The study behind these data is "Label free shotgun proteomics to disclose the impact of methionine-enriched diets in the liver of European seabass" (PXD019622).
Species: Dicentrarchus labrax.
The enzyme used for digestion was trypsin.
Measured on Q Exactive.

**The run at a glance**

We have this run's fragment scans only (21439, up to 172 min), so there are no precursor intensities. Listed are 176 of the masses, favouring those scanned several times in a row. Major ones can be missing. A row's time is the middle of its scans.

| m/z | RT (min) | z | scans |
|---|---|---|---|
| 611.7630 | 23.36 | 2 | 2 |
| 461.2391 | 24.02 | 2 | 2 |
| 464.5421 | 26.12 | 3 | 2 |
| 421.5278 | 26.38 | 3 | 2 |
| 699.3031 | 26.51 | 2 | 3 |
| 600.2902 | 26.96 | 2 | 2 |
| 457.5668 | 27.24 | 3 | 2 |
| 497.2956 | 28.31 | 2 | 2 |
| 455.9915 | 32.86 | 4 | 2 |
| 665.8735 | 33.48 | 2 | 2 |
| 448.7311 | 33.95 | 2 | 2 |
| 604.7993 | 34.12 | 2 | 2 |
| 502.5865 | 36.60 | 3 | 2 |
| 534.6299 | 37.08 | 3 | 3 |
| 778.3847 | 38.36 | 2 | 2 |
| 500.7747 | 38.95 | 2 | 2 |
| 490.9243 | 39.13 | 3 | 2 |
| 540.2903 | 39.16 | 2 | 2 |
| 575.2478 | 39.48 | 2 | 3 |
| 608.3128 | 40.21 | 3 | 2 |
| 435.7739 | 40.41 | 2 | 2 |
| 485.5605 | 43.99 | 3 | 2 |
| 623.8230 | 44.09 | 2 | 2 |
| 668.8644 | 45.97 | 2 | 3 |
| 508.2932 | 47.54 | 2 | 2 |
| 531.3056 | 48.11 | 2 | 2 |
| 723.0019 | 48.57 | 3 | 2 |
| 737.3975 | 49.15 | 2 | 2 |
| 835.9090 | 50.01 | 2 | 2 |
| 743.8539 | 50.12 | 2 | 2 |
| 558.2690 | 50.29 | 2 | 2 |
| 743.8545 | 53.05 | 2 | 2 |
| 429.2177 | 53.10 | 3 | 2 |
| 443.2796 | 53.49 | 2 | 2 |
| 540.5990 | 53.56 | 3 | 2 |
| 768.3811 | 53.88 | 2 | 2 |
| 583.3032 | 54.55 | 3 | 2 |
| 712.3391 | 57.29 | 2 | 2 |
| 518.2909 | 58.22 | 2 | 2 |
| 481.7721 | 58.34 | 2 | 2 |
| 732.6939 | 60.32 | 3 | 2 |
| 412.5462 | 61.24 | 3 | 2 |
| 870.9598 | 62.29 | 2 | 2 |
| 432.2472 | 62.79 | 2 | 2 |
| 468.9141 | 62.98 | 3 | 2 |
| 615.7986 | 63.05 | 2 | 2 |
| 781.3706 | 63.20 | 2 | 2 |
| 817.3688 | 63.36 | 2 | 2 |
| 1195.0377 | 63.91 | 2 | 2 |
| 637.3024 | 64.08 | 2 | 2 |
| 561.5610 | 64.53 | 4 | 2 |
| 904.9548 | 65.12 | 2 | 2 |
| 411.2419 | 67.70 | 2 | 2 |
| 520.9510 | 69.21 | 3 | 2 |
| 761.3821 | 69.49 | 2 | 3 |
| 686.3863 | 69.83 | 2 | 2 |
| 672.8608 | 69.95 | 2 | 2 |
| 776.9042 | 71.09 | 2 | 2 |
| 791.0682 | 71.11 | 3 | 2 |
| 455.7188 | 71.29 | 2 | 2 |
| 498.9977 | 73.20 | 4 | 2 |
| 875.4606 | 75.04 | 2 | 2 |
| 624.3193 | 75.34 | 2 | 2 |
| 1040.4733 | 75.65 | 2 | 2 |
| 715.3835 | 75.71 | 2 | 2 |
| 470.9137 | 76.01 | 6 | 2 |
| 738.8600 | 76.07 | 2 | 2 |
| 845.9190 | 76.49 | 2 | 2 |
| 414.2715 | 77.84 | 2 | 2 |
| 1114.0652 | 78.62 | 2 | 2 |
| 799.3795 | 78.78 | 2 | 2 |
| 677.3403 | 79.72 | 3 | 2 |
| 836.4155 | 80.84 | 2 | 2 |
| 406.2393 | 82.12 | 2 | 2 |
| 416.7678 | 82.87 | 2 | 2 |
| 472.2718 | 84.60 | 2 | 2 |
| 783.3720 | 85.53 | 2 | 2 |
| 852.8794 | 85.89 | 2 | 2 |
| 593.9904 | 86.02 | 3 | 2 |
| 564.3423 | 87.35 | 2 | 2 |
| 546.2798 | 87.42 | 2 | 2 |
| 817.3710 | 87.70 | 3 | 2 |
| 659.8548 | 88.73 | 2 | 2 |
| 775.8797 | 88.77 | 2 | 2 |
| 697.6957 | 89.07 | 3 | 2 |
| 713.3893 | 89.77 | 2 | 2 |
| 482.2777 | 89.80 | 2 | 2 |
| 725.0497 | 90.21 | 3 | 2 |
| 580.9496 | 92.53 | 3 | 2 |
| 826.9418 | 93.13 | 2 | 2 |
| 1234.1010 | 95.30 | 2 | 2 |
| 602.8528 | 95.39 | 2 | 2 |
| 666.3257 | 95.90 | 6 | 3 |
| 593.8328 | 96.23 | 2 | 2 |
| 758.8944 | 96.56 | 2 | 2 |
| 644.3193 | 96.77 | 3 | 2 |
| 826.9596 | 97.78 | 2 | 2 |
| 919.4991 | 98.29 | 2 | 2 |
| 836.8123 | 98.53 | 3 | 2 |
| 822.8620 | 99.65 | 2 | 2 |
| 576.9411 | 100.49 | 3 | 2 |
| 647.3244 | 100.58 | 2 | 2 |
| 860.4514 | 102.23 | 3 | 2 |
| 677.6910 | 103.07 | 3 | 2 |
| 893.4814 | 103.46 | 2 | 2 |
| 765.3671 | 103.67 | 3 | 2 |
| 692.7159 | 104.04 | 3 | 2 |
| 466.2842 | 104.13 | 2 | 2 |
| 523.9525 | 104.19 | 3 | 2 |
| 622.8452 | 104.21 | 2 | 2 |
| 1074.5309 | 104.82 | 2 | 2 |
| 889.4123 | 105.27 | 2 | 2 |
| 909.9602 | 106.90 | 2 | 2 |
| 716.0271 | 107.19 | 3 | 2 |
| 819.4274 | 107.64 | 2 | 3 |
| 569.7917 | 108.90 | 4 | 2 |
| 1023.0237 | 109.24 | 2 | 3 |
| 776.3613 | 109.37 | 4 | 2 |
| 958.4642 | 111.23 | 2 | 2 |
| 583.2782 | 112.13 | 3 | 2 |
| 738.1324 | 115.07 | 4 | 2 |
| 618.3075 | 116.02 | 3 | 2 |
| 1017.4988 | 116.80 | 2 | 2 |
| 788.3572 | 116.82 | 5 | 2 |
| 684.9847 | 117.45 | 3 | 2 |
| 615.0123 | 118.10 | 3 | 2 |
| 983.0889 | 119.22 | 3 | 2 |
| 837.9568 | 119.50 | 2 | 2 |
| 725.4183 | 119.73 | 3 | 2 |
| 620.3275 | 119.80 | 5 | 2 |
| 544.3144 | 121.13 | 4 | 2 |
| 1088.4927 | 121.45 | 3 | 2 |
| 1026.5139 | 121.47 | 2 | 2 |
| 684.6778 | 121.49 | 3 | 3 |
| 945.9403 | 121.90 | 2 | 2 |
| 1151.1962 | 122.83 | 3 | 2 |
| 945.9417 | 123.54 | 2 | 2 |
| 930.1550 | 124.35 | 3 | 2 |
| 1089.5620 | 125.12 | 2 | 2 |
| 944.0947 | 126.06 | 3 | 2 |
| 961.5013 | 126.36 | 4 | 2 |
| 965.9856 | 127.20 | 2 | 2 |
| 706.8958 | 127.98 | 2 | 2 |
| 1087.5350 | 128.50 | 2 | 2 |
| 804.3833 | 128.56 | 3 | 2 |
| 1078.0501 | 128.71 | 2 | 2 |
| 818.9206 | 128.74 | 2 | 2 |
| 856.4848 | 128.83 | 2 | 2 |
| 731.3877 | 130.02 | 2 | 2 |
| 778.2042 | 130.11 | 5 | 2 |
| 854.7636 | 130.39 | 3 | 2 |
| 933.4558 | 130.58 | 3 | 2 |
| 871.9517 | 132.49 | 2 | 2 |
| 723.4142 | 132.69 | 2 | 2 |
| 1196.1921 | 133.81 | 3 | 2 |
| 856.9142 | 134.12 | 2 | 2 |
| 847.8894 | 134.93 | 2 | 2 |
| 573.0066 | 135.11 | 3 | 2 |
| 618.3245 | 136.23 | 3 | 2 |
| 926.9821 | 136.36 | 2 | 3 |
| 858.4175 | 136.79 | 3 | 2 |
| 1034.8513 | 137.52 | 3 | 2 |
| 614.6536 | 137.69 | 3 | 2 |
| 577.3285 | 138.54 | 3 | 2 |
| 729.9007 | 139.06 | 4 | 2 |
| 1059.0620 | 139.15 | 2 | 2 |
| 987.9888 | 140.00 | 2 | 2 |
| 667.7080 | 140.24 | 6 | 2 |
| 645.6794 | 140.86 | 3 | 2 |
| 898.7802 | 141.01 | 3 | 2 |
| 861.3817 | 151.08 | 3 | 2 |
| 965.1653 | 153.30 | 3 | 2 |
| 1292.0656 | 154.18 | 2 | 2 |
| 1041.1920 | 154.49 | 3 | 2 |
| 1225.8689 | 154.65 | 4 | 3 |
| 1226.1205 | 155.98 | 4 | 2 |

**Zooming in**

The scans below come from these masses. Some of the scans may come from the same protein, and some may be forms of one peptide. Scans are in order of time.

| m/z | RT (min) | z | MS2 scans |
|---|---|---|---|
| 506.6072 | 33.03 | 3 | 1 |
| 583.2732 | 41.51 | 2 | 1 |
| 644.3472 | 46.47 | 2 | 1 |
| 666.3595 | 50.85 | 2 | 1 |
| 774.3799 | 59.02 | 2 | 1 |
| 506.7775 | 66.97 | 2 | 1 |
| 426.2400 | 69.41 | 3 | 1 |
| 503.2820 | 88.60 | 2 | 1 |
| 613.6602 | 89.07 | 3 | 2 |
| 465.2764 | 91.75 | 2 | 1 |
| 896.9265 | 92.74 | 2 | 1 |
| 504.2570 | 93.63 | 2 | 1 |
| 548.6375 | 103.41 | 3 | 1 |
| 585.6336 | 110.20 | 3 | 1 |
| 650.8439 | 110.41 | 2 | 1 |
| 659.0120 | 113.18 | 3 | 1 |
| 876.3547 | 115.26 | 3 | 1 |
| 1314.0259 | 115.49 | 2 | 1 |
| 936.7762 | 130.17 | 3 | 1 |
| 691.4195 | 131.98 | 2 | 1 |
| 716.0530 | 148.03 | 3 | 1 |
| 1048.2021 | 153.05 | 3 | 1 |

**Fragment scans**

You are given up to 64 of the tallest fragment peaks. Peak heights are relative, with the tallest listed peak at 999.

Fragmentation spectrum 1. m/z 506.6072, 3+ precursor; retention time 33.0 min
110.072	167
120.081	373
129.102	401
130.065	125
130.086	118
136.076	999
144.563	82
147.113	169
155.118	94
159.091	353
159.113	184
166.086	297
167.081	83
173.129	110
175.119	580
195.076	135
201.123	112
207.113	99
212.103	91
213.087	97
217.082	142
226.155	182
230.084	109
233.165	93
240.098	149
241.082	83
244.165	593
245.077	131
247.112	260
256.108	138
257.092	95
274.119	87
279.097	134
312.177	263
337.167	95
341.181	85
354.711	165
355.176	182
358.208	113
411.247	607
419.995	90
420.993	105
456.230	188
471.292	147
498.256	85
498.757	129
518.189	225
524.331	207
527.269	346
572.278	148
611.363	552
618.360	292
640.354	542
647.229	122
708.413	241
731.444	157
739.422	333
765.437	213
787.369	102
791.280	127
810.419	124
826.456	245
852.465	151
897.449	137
Candidate: GRDKDTNLFLNPK
ID confidence: 0.99
Other candidates: none close
Protein: Mannosyl-oligosaccharide glucosidase (mogs, A0A8C4EEN3)
Matched peaks: 120.081 (immonium F), 129.102 (y1-H2O), 130.086 (y1-NH3), 147.113 (y1), 226.155 (y2-H2O), 244.165 (y2), 337.167 (b6^2+), 341.181 (y3-NH3), 358.208 (y3), 471.292 (y4), 572.278 (b5), 618.360 (y5), 731.444 (y6), 787.369 (b7)
Likely co-fragmented peptide: QEYDESGPSIVHR [z=3] - 175.119 (y1), 312.177 (y2), 411.247 (y3), 524.331 (y4), 611.363 (y5), 708.413 (y6), 765.437 (y7), 852.465 (y8)

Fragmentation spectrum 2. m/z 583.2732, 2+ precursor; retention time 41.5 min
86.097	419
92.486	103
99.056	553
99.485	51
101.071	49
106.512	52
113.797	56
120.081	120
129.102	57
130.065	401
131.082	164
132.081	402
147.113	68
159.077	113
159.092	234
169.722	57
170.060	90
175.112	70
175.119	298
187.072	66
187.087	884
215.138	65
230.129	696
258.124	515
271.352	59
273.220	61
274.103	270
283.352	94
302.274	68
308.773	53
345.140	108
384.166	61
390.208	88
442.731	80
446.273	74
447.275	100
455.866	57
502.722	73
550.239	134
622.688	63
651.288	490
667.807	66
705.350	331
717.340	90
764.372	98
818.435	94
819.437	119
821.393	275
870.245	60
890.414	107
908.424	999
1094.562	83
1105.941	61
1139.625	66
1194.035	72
Candidate: AWSGLTC[Carbamidomethyl]SQR
ID confidence: 0.99
Other candidates: none close
Protein: Aldehyde dehydrogenase 16 family, member A1 (aldh16a1, A0A8C4HNL2)
Matched peaks: 86.097 (immonium L/I), 101.071 (immonium Q), 159.092 (immonium W), 175.119 (y1), 215.138 (internal LT), 230.129 (a2), 258.124 (b2), 384.166 (b4-H2O), 390.208 (y3), 550.239 (y4), 651.288 (y5), 764.372 (y6), 821.393 (y7), 890.414 (y8-H2O), 908.424 (y8)
Likely co-fragmented peptide: SADAIGSDALSR [z=2] - 159.077 (b2), 274.103 (b3), 345.140 (b4), 446.273 (y4), 705.350 (y7), 818.435 (y8)

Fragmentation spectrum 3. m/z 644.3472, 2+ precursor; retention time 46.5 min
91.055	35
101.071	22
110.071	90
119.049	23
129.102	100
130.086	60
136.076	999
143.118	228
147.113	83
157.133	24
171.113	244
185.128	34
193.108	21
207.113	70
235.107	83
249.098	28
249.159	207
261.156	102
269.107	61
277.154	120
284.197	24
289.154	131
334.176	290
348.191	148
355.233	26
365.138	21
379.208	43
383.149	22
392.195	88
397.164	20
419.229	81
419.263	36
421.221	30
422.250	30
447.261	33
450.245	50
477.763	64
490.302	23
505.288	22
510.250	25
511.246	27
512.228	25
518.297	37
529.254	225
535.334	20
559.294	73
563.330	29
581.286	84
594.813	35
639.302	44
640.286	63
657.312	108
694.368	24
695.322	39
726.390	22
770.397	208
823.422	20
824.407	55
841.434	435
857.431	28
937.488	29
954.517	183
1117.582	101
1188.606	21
Candidate: VAYLALQHMNK
ID confidence: 0.99
Other candidates: none close
Protein: 15-hydroxyprostaglandin dehydrogenase [NAD(+)] (LOC127363653, A0A8C4EY90)
Matched peaks: 101.071 (immonium Q), 110.071 (immonium H), 129.102 (y1-H2O), 130.086 (y1-NH3), 136.076 (immonium Y), 143.118 (a2), 147.113 (y1), 157.133 (internal LA-CO), 171.113 (b2), 185.128 (internal LA), 207.113 (internal AY-CO), 235.107 (internal AY), 249.159 (internal YL-CO), 261.156 (y2), 269.107 (internal HM), 277.154 (internal YL), 334.176 (b3), 348.191 (internal AYL), 379.208 (internal LQH), 383.149 (internal HMN), 392.195 (y3), 397.164 (internal QHM), 419.229 (internal AYLA), 419.263 (a4), 421.221 (y7^2+), 447.261 (b4), 450.245 (internal ALQH), 477.763 (y8^2+), 490.302 (a5), 510.250 (internal LQHM), 511.246 (y4-H2O), 512.228 (y4-NH3), 518.297 (b5), 529.254 (y4), 559.294 (y9^2+), 594.813 (y10^2+), 640.286 (y5-NH3), 657.312 (y5), 770.397 (y6), 824.407 (y7-NH3), 841.434 (y7), 937.488 (y8-NH3), 954.517 (y8), 1117.582 (y9)

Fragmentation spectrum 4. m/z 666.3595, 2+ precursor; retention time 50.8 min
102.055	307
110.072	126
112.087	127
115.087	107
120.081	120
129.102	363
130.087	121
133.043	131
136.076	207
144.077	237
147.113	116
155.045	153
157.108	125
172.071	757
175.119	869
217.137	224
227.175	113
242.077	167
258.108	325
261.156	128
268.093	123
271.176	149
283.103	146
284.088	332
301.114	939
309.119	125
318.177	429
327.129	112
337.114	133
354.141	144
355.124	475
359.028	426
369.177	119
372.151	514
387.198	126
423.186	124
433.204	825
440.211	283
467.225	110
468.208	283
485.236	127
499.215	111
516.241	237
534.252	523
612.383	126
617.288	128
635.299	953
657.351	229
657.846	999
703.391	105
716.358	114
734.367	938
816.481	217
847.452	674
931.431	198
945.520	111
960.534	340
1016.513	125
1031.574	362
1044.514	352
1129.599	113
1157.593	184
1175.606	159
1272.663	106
Candidate: RTEEIAC[Carbamidomethyl]ALIR
ID confidence: 0.99
Other candidates: none close
Protein: Alanine--tRNA ligase (AARS, A0A8P4G209)
Matched peaks: 102.055 (immonium E), 112.087 (immonium R-NH3), 133.043 (immonium C(cam)), 157.108 (y1-H2O), 175.119 (y1), 271.176 (y2-NH3), 387.198 (b3), 499.215 (b4-NH3), 516.241 (b4), 657.351 (prec-H2O^2+), 657.846 (prec-NH3^2+), 703.391 (y6), 816.481 (y7), 931.431 (b8), 945.520 (y8), 1016.513 (a9), 1044.514 (b9), 1129.599 (a10), 1157.593 (b10), 1175.606 (y10)

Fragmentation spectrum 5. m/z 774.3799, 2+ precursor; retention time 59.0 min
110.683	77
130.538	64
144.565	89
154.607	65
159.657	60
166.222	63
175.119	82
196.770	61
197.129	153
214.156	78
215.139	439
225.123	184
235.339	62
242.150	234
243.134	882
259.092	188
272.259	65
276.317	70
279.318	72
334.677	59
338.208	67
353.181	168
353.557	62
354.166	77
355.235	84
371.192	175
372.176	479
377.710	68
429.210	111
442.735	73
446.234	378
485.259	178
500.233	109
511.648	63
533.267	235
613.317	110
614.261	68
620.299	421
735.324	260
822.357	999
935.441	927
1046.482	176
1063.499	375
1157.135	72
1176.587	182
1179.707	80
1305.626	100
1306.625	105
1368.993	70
Candidate: LEELQLSDSSPSSR
ID confidence: 0.99
Other candidates: none close
Protein: Myotubularin (mtm1, A0A8C4GX71)
Matched peaks: 175.119 (y1), 214.156 (internal LQ-CO), 215.139 (a2), 225.123 (b2-H2O), 242.150 (internal LQ), 243.134 (b2), 259.092 (internal EE), 353.181 (internal ELQ-H2O), 354.166 (b3-H2O), 355.235 (internal LQL), 371.192 (internal ELQ), 372.176 (b3), 429.210 (y4-NH3), 446.234 (y4), 485.259 (b4), 500.233 (internal EELQ), 533.267 (y5), 613.317 (b5), 620.299 (y6), 735.324 (y7), 822.357 (y8), 935.441 (y9), 1046.482 (y10-NH3), 1063.499 (y10), 1176.587 (y11), 1305.626 (y12), 1306.625 (y12 iso1)

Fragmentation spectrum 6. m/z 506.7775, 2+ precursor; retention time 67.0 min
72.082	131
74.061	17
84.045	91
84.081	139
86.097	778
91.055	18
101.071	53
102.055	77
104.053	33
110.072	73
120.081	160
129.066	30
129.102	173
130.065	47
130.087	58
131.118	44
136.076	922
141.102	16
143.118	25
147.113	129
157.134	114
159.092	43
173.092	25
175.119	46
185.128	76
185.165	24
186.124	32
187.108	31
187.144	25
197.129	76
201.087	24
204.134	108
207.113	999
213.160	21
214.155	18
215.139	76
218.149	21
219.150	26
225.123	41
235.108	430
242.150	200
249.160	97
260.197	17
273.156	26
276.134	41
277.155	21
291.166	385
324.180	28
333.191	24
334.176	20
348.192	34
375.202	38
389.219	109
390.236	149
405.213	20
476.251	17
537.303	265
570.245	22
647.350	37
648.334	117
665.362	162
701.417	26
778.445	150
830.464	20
Candidate: AYLQFVSGK
ID confidence: 0.99
Other candidates: none close
Protein: Aldehyde dehydrogenase 16 family, member A1 (aldh16a1, A0A8C4HNL2)
Matched peaks: 72.082 (immonium V), 84.045 (immonium Q-NH3), 84.081 (immonium K-NH3), 86.097 (immonium L/I), 101.071 (immonium Q), 120.081 (immonium F), 129.102 (y1-H2O), 130.087 (y1-NH3), 136.076 (immonium Y), 147.113 (y1), 186.124 (y2-H2O), 187.108 (y2-NH3), 204.134 (y2), 207.113 (a2), 214.155 (internal LQ-CO), 235.108 (b2), 242.150 (internal LQ), 249.160 (internal YL-CO), 273.156 (y3-H2O), 276.134 (internal QF), 277.155 (internal YL), 291.166 (y3), 324.180 (y6-H2O^2+), 334.176 (internal FVS), 348.192 (b3), 375.202 (internal QFV), 389.219 (internal LQF), 390.236 (y4), 405.213 (internal YLQ), 476.251 (b4), 537.303 (y5), 647.350 (y6-H2O), 648.334 (y6-NH3), 665.362 (y6), 778.445 (y7)

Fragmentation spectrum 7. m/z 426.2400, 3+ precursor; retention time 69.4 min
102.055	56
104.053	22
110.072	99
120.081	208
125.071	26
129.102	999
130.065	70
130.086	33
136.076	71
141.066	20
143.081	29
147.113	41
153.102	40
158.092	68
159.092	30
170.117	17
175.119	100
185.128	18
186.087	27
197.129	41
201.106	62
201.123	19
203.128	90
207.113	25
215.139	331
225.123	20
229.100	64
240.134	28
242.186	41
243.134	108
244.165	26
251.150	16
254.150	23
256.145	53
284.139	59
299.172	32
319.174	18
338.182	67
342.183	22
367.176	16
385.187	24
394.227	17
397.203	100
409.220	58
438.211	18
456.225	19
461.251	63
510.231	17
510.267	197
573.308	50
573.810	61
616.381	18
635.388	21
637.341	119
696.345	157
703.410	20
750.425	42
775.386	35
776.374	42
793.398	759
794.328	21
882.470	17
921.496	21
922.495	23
Candidate: LEIKPWTAYR
ID confidence: 0.99
Other candidates: none close
Protein: '1,25-dihydroxyvitamin D(3) 24-hydroxylase, mitochondrial' (CYP24A1, E6ZF18)
Matched peaks: 102.055 (immonium E), 136.076 (immonium Y), 158.092 (y1-NH3), 159.092 (immonium W), 175.119 (y1), 215.139 (a2), 225.123 (b2-H2O), 242.186 (internal IK), 243.134 (b2), 256.145 (internal PW-CO), 284.139 (internal PW), 338.182 (y2), 367.176 (internal PWT-H2O), 385.187 (internal PWT), 397.203 (y6^2+), 409.220 (y3), 456.225 (internal PWTA), 461.251 (y7^2+), 510.267 (y4), 573.308 (y9-H2O^2+), 573.810 (y9-H2O^2+ iso1), 696.345 (y5), 750.425 (b6-NH3), 775.386 (y6-H2O), 776.374 (y6-NH3), 793.398 (y6), 921.496 (y7), 922.495 (b8-NH3)

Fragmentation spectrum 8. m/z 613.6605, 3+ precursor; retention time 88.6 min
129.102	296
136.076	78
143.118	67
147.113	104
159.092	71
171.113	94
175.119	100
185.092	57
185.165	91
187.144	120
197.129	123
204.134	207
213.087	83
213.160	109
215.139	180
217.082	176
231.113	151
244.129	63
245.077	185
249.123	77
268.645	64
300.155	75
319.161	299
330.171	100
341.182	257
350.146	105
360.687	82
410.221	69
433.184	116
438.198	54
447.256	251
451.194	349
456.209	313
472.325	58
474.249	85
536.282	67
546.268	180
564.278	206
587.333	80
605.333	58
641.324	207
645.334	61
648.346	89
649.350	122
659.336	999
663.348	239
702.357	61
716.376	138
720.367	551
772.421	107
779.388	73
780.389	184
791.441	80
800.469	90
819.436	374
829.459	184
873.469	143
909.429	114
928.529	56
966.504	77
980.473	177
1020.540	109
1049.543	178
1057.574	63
Candidate: no reliable match

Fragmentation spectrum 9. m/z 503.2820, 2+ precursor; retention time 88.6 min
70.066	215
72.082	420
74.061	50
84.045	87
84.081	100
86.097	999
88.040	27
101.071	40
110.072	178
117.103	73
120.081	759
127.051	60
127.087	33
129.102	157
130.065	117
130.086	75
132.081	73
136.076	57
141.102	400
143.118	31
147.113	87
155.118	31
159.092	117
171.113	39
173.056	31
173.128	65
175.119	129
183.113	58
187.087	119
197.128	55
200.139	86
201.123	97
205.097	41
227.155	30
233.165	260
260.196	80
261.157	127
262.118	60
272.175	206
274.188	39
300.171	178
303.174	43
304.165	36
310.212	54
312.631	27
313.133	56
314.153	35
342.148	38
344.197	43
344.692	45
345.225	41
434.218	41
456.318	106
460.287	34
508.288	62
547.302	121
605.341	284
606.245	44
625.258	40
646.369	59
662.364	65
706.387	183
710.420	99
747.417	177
Candidate: LWTPYGLR
ID confidence: 0.98
Other candidates: none close
Protein: Mannosyl-oligosaccharide glucosidase (mogs, A0A8C4EEN3)
Matched peaks: 70.066 (immonium P), 74.061 (immonium T), 86.097 (immonium L/I), 136.076 (immonium Y), 159.092 (immonium W), 175.119 (y1), 272.175 (a2), 300.171 (b2), 303.174 (y5^2+), 344.692 (y6-H2O^2+), 345.225 (y3), 508.288 (y4), 605.341 (y5), 706.387 (y6)

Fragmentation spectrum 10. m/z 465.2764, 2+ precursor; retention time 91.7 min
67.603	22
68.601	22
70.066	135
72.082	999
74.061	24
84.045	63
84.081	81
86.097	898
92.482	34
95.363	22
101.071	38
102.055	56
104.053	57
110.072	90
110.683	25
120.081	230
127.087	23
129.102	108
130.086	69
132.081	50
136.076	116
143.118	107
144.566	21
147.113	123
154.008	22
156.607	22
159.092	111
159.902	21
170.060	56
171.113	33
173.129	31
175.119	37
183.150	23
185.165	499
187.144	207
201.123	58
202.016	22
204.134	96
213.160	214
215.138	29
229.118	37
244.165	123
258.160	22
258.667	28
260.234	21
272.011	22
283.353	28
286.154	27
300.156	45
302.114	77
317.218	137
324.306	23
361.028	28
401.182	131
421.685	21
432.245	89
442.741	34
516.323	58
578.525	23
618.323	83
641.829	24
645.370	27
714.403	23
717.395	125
Candidate: VLVWDIGK
ID confidence: 0.99
Other candidates: none close
Protein: AP-3 complex subunit mu-1 (ap3m1, A0A8P4FZ12)
Matched peaks: 72.082 (immonium V), 84.081 (immonium K-NH3), 86.097 (immonium L/I), 129.102 (y1-H2O), 130.086 (y1-NH3), 143.118 (internal IG-CO), 147.113 (y1), 159.092 (immonium W), 171.113 (internal IG), 185.165 (a2), 201.123 (internal DI-CO), 204.134 (y2), 213.160 (b2), 229.118 (internal DI), 258.160 (internal VW-CO), 286.154 (internal VW), 302.114 (internal WD), 317.218 (y3), 401.182 (internal VWD), 432.245 (y4), 618.323 (y5), 717.395 (y6)

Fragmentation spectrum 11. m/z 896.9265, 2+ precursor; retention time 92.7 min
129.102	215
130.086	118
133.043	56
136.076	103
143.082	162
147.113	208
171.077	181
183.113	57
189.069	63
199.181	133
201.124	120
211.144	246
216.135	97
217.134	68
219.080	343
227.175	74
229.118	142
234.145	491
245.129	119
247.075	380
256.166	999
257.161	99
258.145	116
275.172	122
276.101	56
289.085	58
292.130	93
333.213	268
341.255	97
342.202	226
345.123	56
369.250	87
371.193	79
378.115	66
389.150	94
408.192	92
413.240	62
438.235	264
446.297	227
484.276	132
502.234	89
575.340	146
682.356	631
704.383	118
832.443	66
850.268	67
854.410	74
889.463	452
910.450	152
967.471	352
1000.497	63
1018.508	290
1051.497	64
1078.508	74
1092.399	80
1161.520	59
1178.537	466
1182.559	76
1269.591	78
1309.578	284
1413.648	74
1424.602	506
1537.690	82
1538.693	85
Candidate: AALLDMC[Carbamidomethyl]EGQEELVSK
ID confidence: 0.99
Other candidates: none close
Protein: Constitutive coactivator of PPAR-gamma-like protein 2 (fam120c, A0A8P4GN28)
Matched peaks: 129.102 (y1-H2O), 130.086 (y1-NH3), 133.043 (immonium C(cam)), 143.082 (b2), 147.113 (y1), 199.181 (internal LL-CO), 201.124 (internal LD-CO), 216.135 (y2-H2O), 219.080 (internal DM-CO), 227.175 (internal LL), 229.118 (internal LD), 234.145 (y2), 247.075 (internal DM), 256.166 (b3), 333.213 (y3), 341.255 (a4), 342.202 (internal LLD), 369.250 (b4), 413.240 (internal ALLD), 446.297 (y4), 484.276 (b5), 575.340 (y5), 704.383 (y6), 832.443 (y7), 889.463 (y8), 1000.497 (y9-H2O), 1018.508 (y9), 1161.520 (y10-NH3), 1178.537 (y10), 1309.578 (y11), 1424.602 (y12), 1537.690 (y13), 1538.693 (y13 iso1)

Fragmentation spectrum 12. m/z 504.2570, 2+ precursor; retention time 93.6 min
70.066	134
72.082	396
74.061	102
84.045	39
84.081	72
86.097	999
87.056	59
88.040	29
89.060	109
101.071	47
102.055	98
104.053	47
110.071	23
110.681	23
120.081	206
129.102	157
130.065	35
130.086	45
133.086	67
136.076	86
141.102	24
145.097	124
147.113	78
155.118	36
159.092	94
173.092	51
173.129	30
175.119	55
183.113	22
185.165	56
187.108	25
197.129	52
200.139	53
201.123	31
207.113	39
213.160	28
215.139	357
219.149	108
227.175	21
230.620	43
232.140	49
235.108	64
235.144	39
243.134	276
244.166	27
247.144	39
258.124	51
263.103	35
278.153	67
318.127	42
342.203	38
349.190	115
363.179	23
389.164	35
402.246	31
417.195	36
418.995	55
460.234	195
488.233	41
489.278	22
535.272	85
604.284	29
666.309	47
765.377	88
Candidate: LEVMWAMK
ID confidence: 0.99
Other candidates: none close
Protein: Polysaccharide biosynthesis domain containing 1 (pbdc1, A0A8P4GFD7)
Matched peaks: 72.082 (immonium V), 84.045 (immonium E-H2O), 84.081 (immonium K-NH3), 86.097 (immonium L/I), 102.055 (immonium E), 104.053 (immonium M), 129.102 (y1-H2O), 130.086 (y1-NH3), 147.113 (y1), 159.092 (immonium W), 215.139 (a2), 243.134 (b2), 258.124 (internal WA), 278.153 (y2), 318.127 (internal MW), 342.203 (b3), 349.190 (y3), 389.164 (internal MWA), 417.195 (internal VMW), 488.233 (internal VMWA), 535.272 (y4), 666.309 (y5), 765.377 (y6)

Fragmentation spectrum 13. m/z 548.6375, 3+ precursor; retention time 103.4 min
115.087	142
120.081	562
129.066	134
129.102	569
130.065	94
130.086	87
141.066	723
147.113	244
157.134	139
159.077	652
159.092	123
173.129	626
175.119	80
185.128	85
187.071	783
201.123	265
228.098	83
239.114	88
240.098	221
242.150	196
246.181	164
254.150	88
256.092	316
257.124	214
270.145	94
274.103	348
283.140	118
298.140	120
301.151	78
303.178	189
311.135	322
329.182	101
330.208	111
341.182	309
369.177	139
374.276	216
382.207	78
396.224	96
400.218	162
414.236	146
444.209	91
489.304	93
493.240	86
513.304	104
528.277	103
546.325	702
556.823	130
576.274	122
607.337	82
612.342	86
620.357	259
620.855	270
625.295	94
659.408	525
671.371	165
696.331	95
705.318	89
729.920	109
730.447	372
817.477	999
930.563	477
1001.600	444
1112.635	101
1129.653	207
Candidate: ADSLQQALSALGDKVK
ID confidence: 0.99
Other candidates: none close
Protein: Alanine--tRNA ligase (AARS, A0A8P4G209)
Matched peaks: 129.102 (y1-H2O), 130.086 (y1-NH3), 147.113 (y1), 157.134 (internal AL-CO), 159.077 (a2), 173.129 (internal SL-CO), 185.128 (internal AL), 187.071 (b2), 201.123 (internal SL), 242.150 (internal LQ), 246.181 (y2), 256.092 (b3-H2O), 257.124 (internal QQ), 274.103 (b3), 301.151 (internal GDK), 329.182 (internal SLQ), 330.208 (y6^2+), 369.177 (b4-H2O), 374.276 (y3), 400.218 (internal QALS), 414.236 (internal LGDK), 444.209 (internal DSLQ), 489.304 (y4), 546.325 (y5), 556.823 (y11-NH3^2+), 620.357 (y12-H2O^2+), 620.855 (y12-NH3^2+), 625.295 (b6-H2O), 659.408 (y6), 696.331 (b7-H2O), 730.447 (y7), 817.477 (y8), 930.563 (y9), 1001.600 (y10), 1112.635 (y11-NH3), 1129.653 (y11)

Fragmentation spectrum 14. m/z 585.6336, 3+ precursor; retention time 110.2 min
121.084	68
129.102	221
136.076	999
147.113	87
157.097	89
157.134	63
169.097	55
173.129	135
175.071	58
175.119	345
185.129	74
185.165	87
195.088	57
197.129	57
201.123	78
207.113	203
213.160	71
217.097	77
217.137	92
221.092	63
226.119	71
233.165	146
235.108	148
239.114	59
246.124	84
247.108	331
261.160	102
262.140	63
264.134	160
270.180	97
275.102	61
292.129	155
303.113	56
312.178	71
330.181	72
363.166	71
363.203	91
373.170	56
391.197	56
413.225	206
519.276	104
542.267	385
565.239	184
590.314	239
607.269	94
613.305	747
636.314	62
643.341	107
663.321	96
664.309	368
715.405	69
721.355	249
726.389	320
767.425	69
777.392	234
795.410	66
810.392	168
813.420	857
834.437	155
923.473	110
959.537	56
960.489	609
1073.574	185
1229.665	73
Candidate: QYAYGVLFSLAETHR
ID confidence: 0.99
Other candidates: none close
Protein: Constitutive coactivator of PPAR-gamma-like protein 2 (fam120c, A0A8P4GN28)
Matched peaks: 129.102 (internal GV-CO), 136.076 (immonium Y), 157.097 (internal GV), 157.134 (internal LA-CO), 173.129 (internal SL-CO), 175.119 (y1), 185.129 (internal LA), 185.165 (internal VL-CO), 201.123 (internal SL), 207.113 (internal YA-CO), 213.160 (internal VL), 221.092 (internal YG), 233.165 (internal LF-CO), 235.108 (internal YA), 239.114 (internal TH), 261.160 (internal LF), 264.134 (a2), 270.180 (internal GVL), 275.102 (b2-NH3), 292.129 (b2), 312.178 (y2), 363.166 (b3), 391.197 (internal AYGV), 413.225 (y3), 542.267 (y4), 565.239 (b5-H2O), 613.305 (y5), 664.309 (b6-H2O), 726.389 (y6), 777.392 (b7-H2O), 795.410 (b7), 813.420 (y7), 960.489 (y8), 1073.574 (y9), 1229.665 (y11)

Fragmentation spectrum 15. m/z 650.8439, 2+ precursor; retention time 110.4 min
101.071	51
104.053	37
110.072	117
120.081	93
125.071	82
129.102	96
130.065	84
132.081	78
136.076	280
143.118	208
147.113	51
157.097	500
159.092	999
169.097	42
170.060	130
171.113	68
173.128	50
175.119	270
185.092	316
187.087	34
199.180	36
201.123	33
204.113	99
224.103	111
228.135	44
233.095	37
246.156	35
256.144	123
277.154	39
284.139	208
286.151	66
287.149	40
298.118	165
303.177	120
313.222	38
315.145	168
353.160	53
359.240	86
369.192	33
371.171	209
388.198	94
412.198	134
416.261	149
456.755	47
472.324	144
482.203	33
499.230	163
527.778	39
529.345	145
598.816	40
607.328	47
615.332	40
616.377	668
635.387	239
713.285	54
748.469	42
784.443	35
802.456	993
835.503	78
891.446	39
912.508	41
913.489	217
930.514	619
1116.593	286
Candidate: SPWQWSLIQR
ID confidence: 0.99
Other candidates: none close
Protein: NADH dehydrogenase [ubiquinone] 1 alpha subcomplex subunit 1 (A0A8P4G3B6)
Matched peaks: 101.071 (immonium Q), 157.097 (a2), 159.092 (immonium W), 173.128 (internal SL-CO), 175.119 (y1), 185.092 (b2), 201.123 (internal SL), 256.144 (internal PW-CO), 284.139 (internal PW), 286.151 (y2-NH3), 287.149 (internal WQ-CO), 303.177 (y2), 315.145 (internal WQ), 353.160 (b3-H2O), 371.171 (b3), 412.198 (internal PWQ), 416.261 (y3), 456.755 (y7-H2O^2+), 482.203 (b4-NH3), 499.230 (b4), 529.345 (y4), 598.816 (y9-NH3^2+), 607.328 (y9^2+), 616.377 (y5), 784.443 (y6-H2O), 802.456 (y6), 912.508 (y7-H2O), 913.489 (y7-NH3), 930.514 (y7), 1116.593 (y8)

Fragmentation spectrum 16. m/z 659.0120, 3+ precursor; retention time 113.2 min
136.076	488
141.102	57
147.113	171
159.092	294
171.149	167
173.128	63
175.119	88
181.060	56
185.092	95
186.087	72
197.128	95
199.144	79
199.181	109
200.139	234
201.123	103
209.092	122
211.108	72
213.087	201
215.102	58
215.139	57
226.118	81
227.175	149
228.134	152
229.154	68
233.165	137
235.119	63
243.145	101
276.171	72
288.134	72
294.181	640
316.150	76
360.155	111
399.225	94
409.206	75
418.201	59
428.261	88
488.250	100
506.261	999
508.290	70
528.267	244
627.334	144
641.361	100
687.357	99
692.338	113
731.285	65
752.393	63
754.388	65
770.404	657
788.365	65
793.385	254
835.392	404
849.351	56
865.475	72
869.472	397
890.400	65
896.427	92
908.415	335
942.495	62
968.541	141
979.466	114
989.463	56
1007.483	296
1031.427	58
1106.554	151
Candidate: unidentified

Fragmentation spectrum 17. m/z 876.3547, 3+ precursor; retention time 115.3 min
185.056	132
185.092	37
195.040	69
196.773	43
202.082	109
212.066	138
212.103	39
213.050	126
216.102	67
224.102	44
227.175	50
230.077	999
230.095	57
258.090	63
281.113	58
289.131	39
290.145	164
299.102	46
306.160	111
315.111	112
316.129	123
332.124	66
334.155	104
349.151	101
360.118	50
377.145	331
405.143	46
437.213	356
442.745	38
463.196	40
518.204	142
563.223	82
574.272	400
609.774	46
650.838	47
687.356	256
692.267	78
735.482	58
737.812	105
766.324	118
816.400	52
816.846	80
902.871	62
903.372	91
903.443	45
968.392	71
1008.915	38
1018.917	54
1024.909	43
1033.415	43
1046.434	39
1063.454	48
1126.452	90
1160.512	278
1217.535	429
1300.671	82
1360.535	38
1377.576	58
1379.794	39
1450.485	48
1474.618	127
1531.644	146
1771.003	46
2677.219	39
Candidate: DNFWEMGDTGPC[Carbamidomethyl]GPC[Carbamidomethyl]SEIHFDR
ID confidence: 0.99
Other candidates: none close
Protein: Alanine--tRNA ligase (AARS, A0A8P4G209)
Matched peaks: 202.082 (a2), 212.066 (b2-H2O), 213.050 (b2-NH3), 230.077 (b2), 230.095 (internal PC[Carbamidomethyl]-CO), 258.090 (internal PC[Carbamidomethyl]), 290.145 (y2), 306.160 (internal FW-CO), 315.111 (internal GPC[Carbamidomethyl]), 316.129 (internal WE), 334.155 (internal FW), 349.151 (a3), 360.118 (b3-NH3), 377.145 (b3), 405.143 (internal MGDT), 437.213 (y3), 463.196 (internal FWE), 563.223 (b4), 574.272 (y4), 687.356 (y5), 692.267 (b5), 737.812 (y12^2+), 766.324 (y13^2+), 816.400 (y6), 816.846 (y14^2+), 902.871 (y16^2+), 903.372 (y16^2+ iso1), 968.392 (y17^2+), 1046.434 (y8-NH3), 1063.454 (y8), 1160.512 (y9), 1217.535 (y10), 1360.535 (y11-NH3), 1377.576 (y11), 1474.618 (y12), 1531.644 (y13)

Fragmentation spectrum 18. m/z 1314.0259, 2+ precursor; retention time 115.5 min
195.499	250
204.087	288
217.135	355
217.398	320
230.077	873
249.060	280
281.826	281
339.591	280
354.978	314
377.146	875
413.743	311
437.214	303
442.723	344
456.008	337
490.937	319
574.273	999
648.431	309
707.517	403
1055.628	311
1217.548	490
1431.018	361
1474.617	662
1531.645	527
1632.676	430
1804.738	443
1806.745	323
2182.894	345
Same neutral mass as scan 17, in a different charge state and at about the same time. The peaks in common include that scan's b2, b3, y3, y4, y12 and y13.
Candidate: DNFWEMGDTGPC[Carbamidomethyl]GPC[Carbamidomethyl]SEIHFDR
ID confidence: 0.90
Other candidates: none close
Protein: Alanine--tRNA ligase (AARS, A0A8P4G209)
Matched peaks: 230.077 (b2), 377.146 (b3), 437.214 (y3), 574.273 (y4), 1474.617 (y12), 1531.645 (y13), 1632.676 (y14), 1804.738 (y16)

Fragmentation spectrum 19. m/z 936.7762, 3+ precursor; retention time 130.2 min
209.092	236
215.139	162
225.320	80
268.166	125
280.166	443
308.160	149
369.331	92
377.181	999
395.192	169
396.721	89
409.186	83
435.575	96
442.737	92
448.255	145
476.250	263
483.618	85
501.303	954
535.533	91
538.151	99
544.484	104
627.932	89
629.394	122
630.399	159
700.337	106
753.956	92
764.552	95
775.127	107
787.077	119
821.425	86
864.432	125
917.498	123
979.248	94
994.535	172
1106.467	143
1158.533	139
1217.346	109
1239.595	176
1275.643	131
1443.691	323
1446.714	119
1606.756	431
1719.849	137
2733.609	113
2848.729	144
Candidate: [Gln->pyro-Glu]-QPVSVGGSGSSYIYGFMDSNYKPGLSK
ID confidence: 0.90
Other candidates: none close
Protein: Proteasome subunit beta (LOC127359917, A0A8P4G2U1)
Matched peaks: 209.092 (b2), 268.166 (internal PGL), 280.166 (a3), 308.160 (b3), 377.181 (b4-H2O), 395.192 (b4), 476.250 (b5-H2O), 501.303 (y5), 629.394 (y6), 1239.595 (y11), 1443.691 (y13), 1606.756 (y14), 1719.849 (y15)

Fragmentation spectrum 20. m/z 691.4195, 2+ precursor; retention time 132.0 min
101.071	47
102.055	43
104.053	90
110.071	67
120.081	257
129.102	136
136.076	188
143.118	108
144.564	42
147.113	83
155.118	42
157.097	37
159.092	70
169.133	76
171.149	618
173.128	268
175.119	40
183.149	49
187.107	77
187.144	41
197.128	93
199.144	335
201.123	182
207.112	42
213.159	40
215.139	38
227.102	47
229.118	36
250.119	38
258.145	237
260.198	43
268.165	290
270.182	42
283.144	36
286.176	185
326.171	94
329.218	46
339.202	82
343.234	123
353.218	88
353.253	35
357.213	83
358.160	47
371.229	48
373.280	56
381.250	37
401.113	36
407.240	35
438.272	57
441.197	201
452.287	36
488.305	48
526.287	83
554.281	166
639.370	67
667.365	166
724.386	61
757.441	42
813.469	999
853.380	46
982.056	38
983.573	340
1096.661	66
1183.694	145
Candidate: VVSIGIPVEDLLK
ID confidence: 0.99
Other candidates: none close
Protein: Alanine--tRNA ligase (AARS, A0A8P4G209)
Matched peaks: 102.055 (immonium E), 129.102 (y1-H2O), 147.113 (y1), 169.133 (internal PV-CO), 171.149 (a2), 173.128 (internal SI-CO), 187.107 (internal VS), 197.128 (internal PV), 199.144 (b2), 201.123 (internal SI), 229.118 (internal VE), 258.145 (internal SIG), 260.198 (y2), 268.165 (b3-H2O), 286.176 (b3), 326.171 (internal PVE), 357.213 (internal VSIG), 358.160 (internal EDL), 371.229 (internal SIGI), 373.280 (y3), 381.250 (b4-H2O), 407.240 (y7^2+), 438.272 (b5-H2O), 441.197 (internal PVED), 488.305 (y4), 554.281 (internal PVEDL), 667.365 (internal PVEDLL), 813.469 (y7), 983.573 (y9), 1096.661 (y10), 1183.694 (y11)

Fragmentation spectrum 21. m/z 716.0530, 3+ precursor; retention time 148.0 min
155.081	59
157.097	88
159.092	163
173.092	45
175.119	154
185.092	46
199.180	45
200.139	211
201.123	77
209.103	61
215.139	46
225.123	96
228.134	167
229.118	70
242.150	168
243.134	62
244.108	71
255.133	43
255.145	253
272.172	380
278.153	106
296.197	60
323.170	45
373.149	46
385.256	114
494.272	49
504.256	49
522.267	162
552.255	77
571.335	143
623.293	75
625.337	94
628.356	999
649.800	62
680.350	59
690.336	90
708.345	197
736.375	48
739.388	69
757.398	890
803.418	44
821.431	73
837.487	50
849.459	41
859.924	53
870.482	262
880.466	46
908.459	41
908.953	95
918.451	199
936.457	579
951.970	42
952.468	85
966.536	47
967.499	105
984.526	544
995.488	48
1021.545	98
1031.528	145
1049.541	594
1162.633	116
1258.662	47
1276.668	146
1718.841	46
Candidate: EAIAHWLDLINIEGWIPR
ID confidence: 0.95
Other candidates: none close
Protein: Mannosyl-oligosaccharide glucosidase (mogs, A0A8C4EEN3)
Matched peaks: 159.092 (immonium W), 173.092 (a2), 175.119 (y1), 200.139 (internal IN-CO), 201.123 (internal LD-CO), 209.103 (internal AH), 215.139 (internal IE-CO), 225.123 (internal IE-H2O), 228.134 (internal IN), 229.118 (internal LD), 243.134 (internal IE), 244.108 (internal GW), 255.145 (y2-NH3), 272.172 (y2), 373.149 (internal EGW), 385.256 (y3), 494.272 (a5), 504.256 (b5-H2O), 522.267 (b5), 552.255 (internal HWLD), 571.335 (y4), 628.356 (y5), 680.350 (a6), 690.336 (b6-H2O), 708.345 (b6), 739.388 (y6-H2O), 757.398 (y6), 803.418 (b7-H2O), 821.431 (b7), 870.482 (y7), 908.459 (a8), 918.451 (b8-H2O), 936.457 (b8), 967.499 (y8-NH3), 984.526 (y8), 1021.545 (a9), 1031.528 (b9-H2O), 1049.541 (b9), 1162.633 (b10), 1258.662 (b11-H2O), 1276.668 (b11)

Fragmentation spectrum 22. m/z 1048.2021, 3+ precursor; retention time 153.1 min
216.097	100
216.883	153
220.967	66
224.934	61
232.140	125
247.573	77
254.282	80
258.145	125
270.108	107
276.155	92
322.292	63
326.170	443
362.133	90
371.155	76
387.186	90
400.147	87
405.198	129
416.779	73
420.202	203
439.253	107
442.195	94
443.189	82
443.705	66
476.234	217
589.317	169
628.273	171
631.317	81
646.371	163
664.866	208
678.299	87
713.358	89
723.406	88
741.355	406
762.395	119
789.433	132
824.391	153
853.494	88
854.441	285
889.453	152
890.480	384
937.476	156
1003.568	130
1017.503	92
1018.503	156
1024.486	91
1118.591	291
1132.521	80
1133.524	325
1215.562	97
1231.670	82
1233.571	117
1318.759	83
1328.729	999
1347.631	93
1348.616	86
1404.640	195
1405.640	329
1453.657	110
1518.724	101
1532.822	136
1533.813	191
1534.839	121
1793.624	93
Candidate: TIPGDTAWLLYDTYGFPLDLTSLIAEEK
ID confidence: 0.90
Other candidates: none close
Protein: Alanine--tRNA ligase (AARS, A0A8P4G209)
Matched peaks: 258.145 (y2-H2O), 270.108 (internal PGD), 276.155 (y2), 326.170 (internal PLD), 371.155 (internal PGDT), 387.186 (y3-H2O), 405.198 (y3), 439.253 (internal PLDL), 442.195 (internal PGDTA), 476.234 (y4), 589.317 (y5), 628.273 (internal PGDTAW), 664.866 (y12^2+), 789.433 (y7), 824.391 (b8-H2O), 890.480 (y8), 937.476 (b9-H2O), 1003.568 (y9), 1118.591 (y10), 1231.670 (y11), 1328.729 (y12), 1532.822 (y14), 1533.813 (y14 iso1)

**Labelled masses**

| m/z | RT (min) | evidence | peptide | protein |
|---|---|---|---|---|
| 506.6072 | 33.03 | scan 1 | GRDKDTNLFLNPK | mogs |
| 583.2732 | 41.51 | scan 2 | AWSGLTC[Carbamidomethyl]SQR | aldh16a1 |
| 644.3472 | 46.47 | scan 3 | VAYLALQHMNK | 15-hydroxyprostaglandin dehydrogenase [NAD(+)] (A0A8C4EY90) |
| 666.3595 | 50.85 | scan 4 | RTEEIAC[Carbamidomethyl]ALIR | AARS |
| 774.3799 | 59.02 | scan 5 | LEELQLSDSSPSSR | mtm1 |
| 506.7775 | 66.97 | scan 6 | AYLQFVSGK | aldh16a1 |
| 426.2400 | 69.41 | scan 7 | LEIKPWTAYR | CYP24A1 |
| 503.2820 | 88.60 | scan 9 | LWTPYGLR | mogs |
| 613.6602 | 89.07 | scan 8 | unassigned | - |
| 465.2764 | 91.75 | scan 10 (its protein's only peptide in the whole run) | VLVWDIGK | ap3m1 (rests on one peptide) |
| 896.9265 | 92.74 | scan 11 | AALLDMC[Carbamidomethyl]EGQEELVSK | fam120c |
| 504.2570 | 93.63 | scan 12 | LEVMWAMK | pbdc1 |
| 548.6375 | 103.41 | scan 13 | ADSLQQALSALGDKVK | AARS |
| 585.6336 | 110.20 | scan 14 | QYAYGVLFSLAETHR | fam120c |
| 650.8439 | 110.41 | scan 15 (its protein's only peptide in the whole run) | SPWQWSLIQR | NADH dehydrogenase [ubiquinone] 1 alpha subcomplex subunit 1 (A0A8P4G3B6) (rests on one peptide) |
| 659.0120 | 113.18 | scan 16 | unassigned | - |
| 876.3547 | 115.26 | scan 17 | DNFWEMGDTGPC[Carbamidomethyl]GPC[Carbamidomethyl]SEIHFDR | AARS |
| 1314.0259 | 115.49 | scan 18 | DNFWEMGDTGPC[Carbamidomethyl]GPC[Carbamidomethyl]SEIHFDR | AARS |
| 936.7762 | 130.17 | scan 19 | [Gln->pyro-Glu]-QPVSVGGSGSSYIYGFMDSNYKPGLSK | Proteasome subunit beta (A0A8P4G2U1) |
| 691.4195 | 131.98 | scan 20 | VVSIGIPVEDLLK | AARS |
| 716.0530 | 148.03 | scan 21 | EAIAHWLDLINIEGWIPR | mogs |
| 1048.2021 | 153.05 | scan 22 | TIPGDTAWLLYDTYGFPLDLTSLIAEEK | AARS |

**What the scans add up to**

- Scans 1, 9 and 21: 3 peptides of Mannosyl-oligosaccharide glucosidase (mogs, A0A8C4EEN3). These scans cover residues 459-476, 562-574 and 730-737 of its 845 residues.
- Scans 2 and 6: 2 peptides of Aldehyde dehydrogenase 16 family, member A1 (aldh16a1, A0A8C4HNL2). These scans cover residues 91-100 and 516-524 of its 794 residues.
- Scans 4, 13, 17, 18, 20 and 22: 5 peptides of Alanine--tRNA ligase (AARS, A0A8P4G209). These scans cover residues 173-194, 405-432, 651-661, 696-708 and 767-782 of its 972 residues.
- Scans 11 and 14: 2 peptides of Constitutive coactivator of PPAR-gamma-like protein 2 (fam120c, A0A8P4GN28). These scans cover residues 588-602 and 799-814 of its 1040 residues.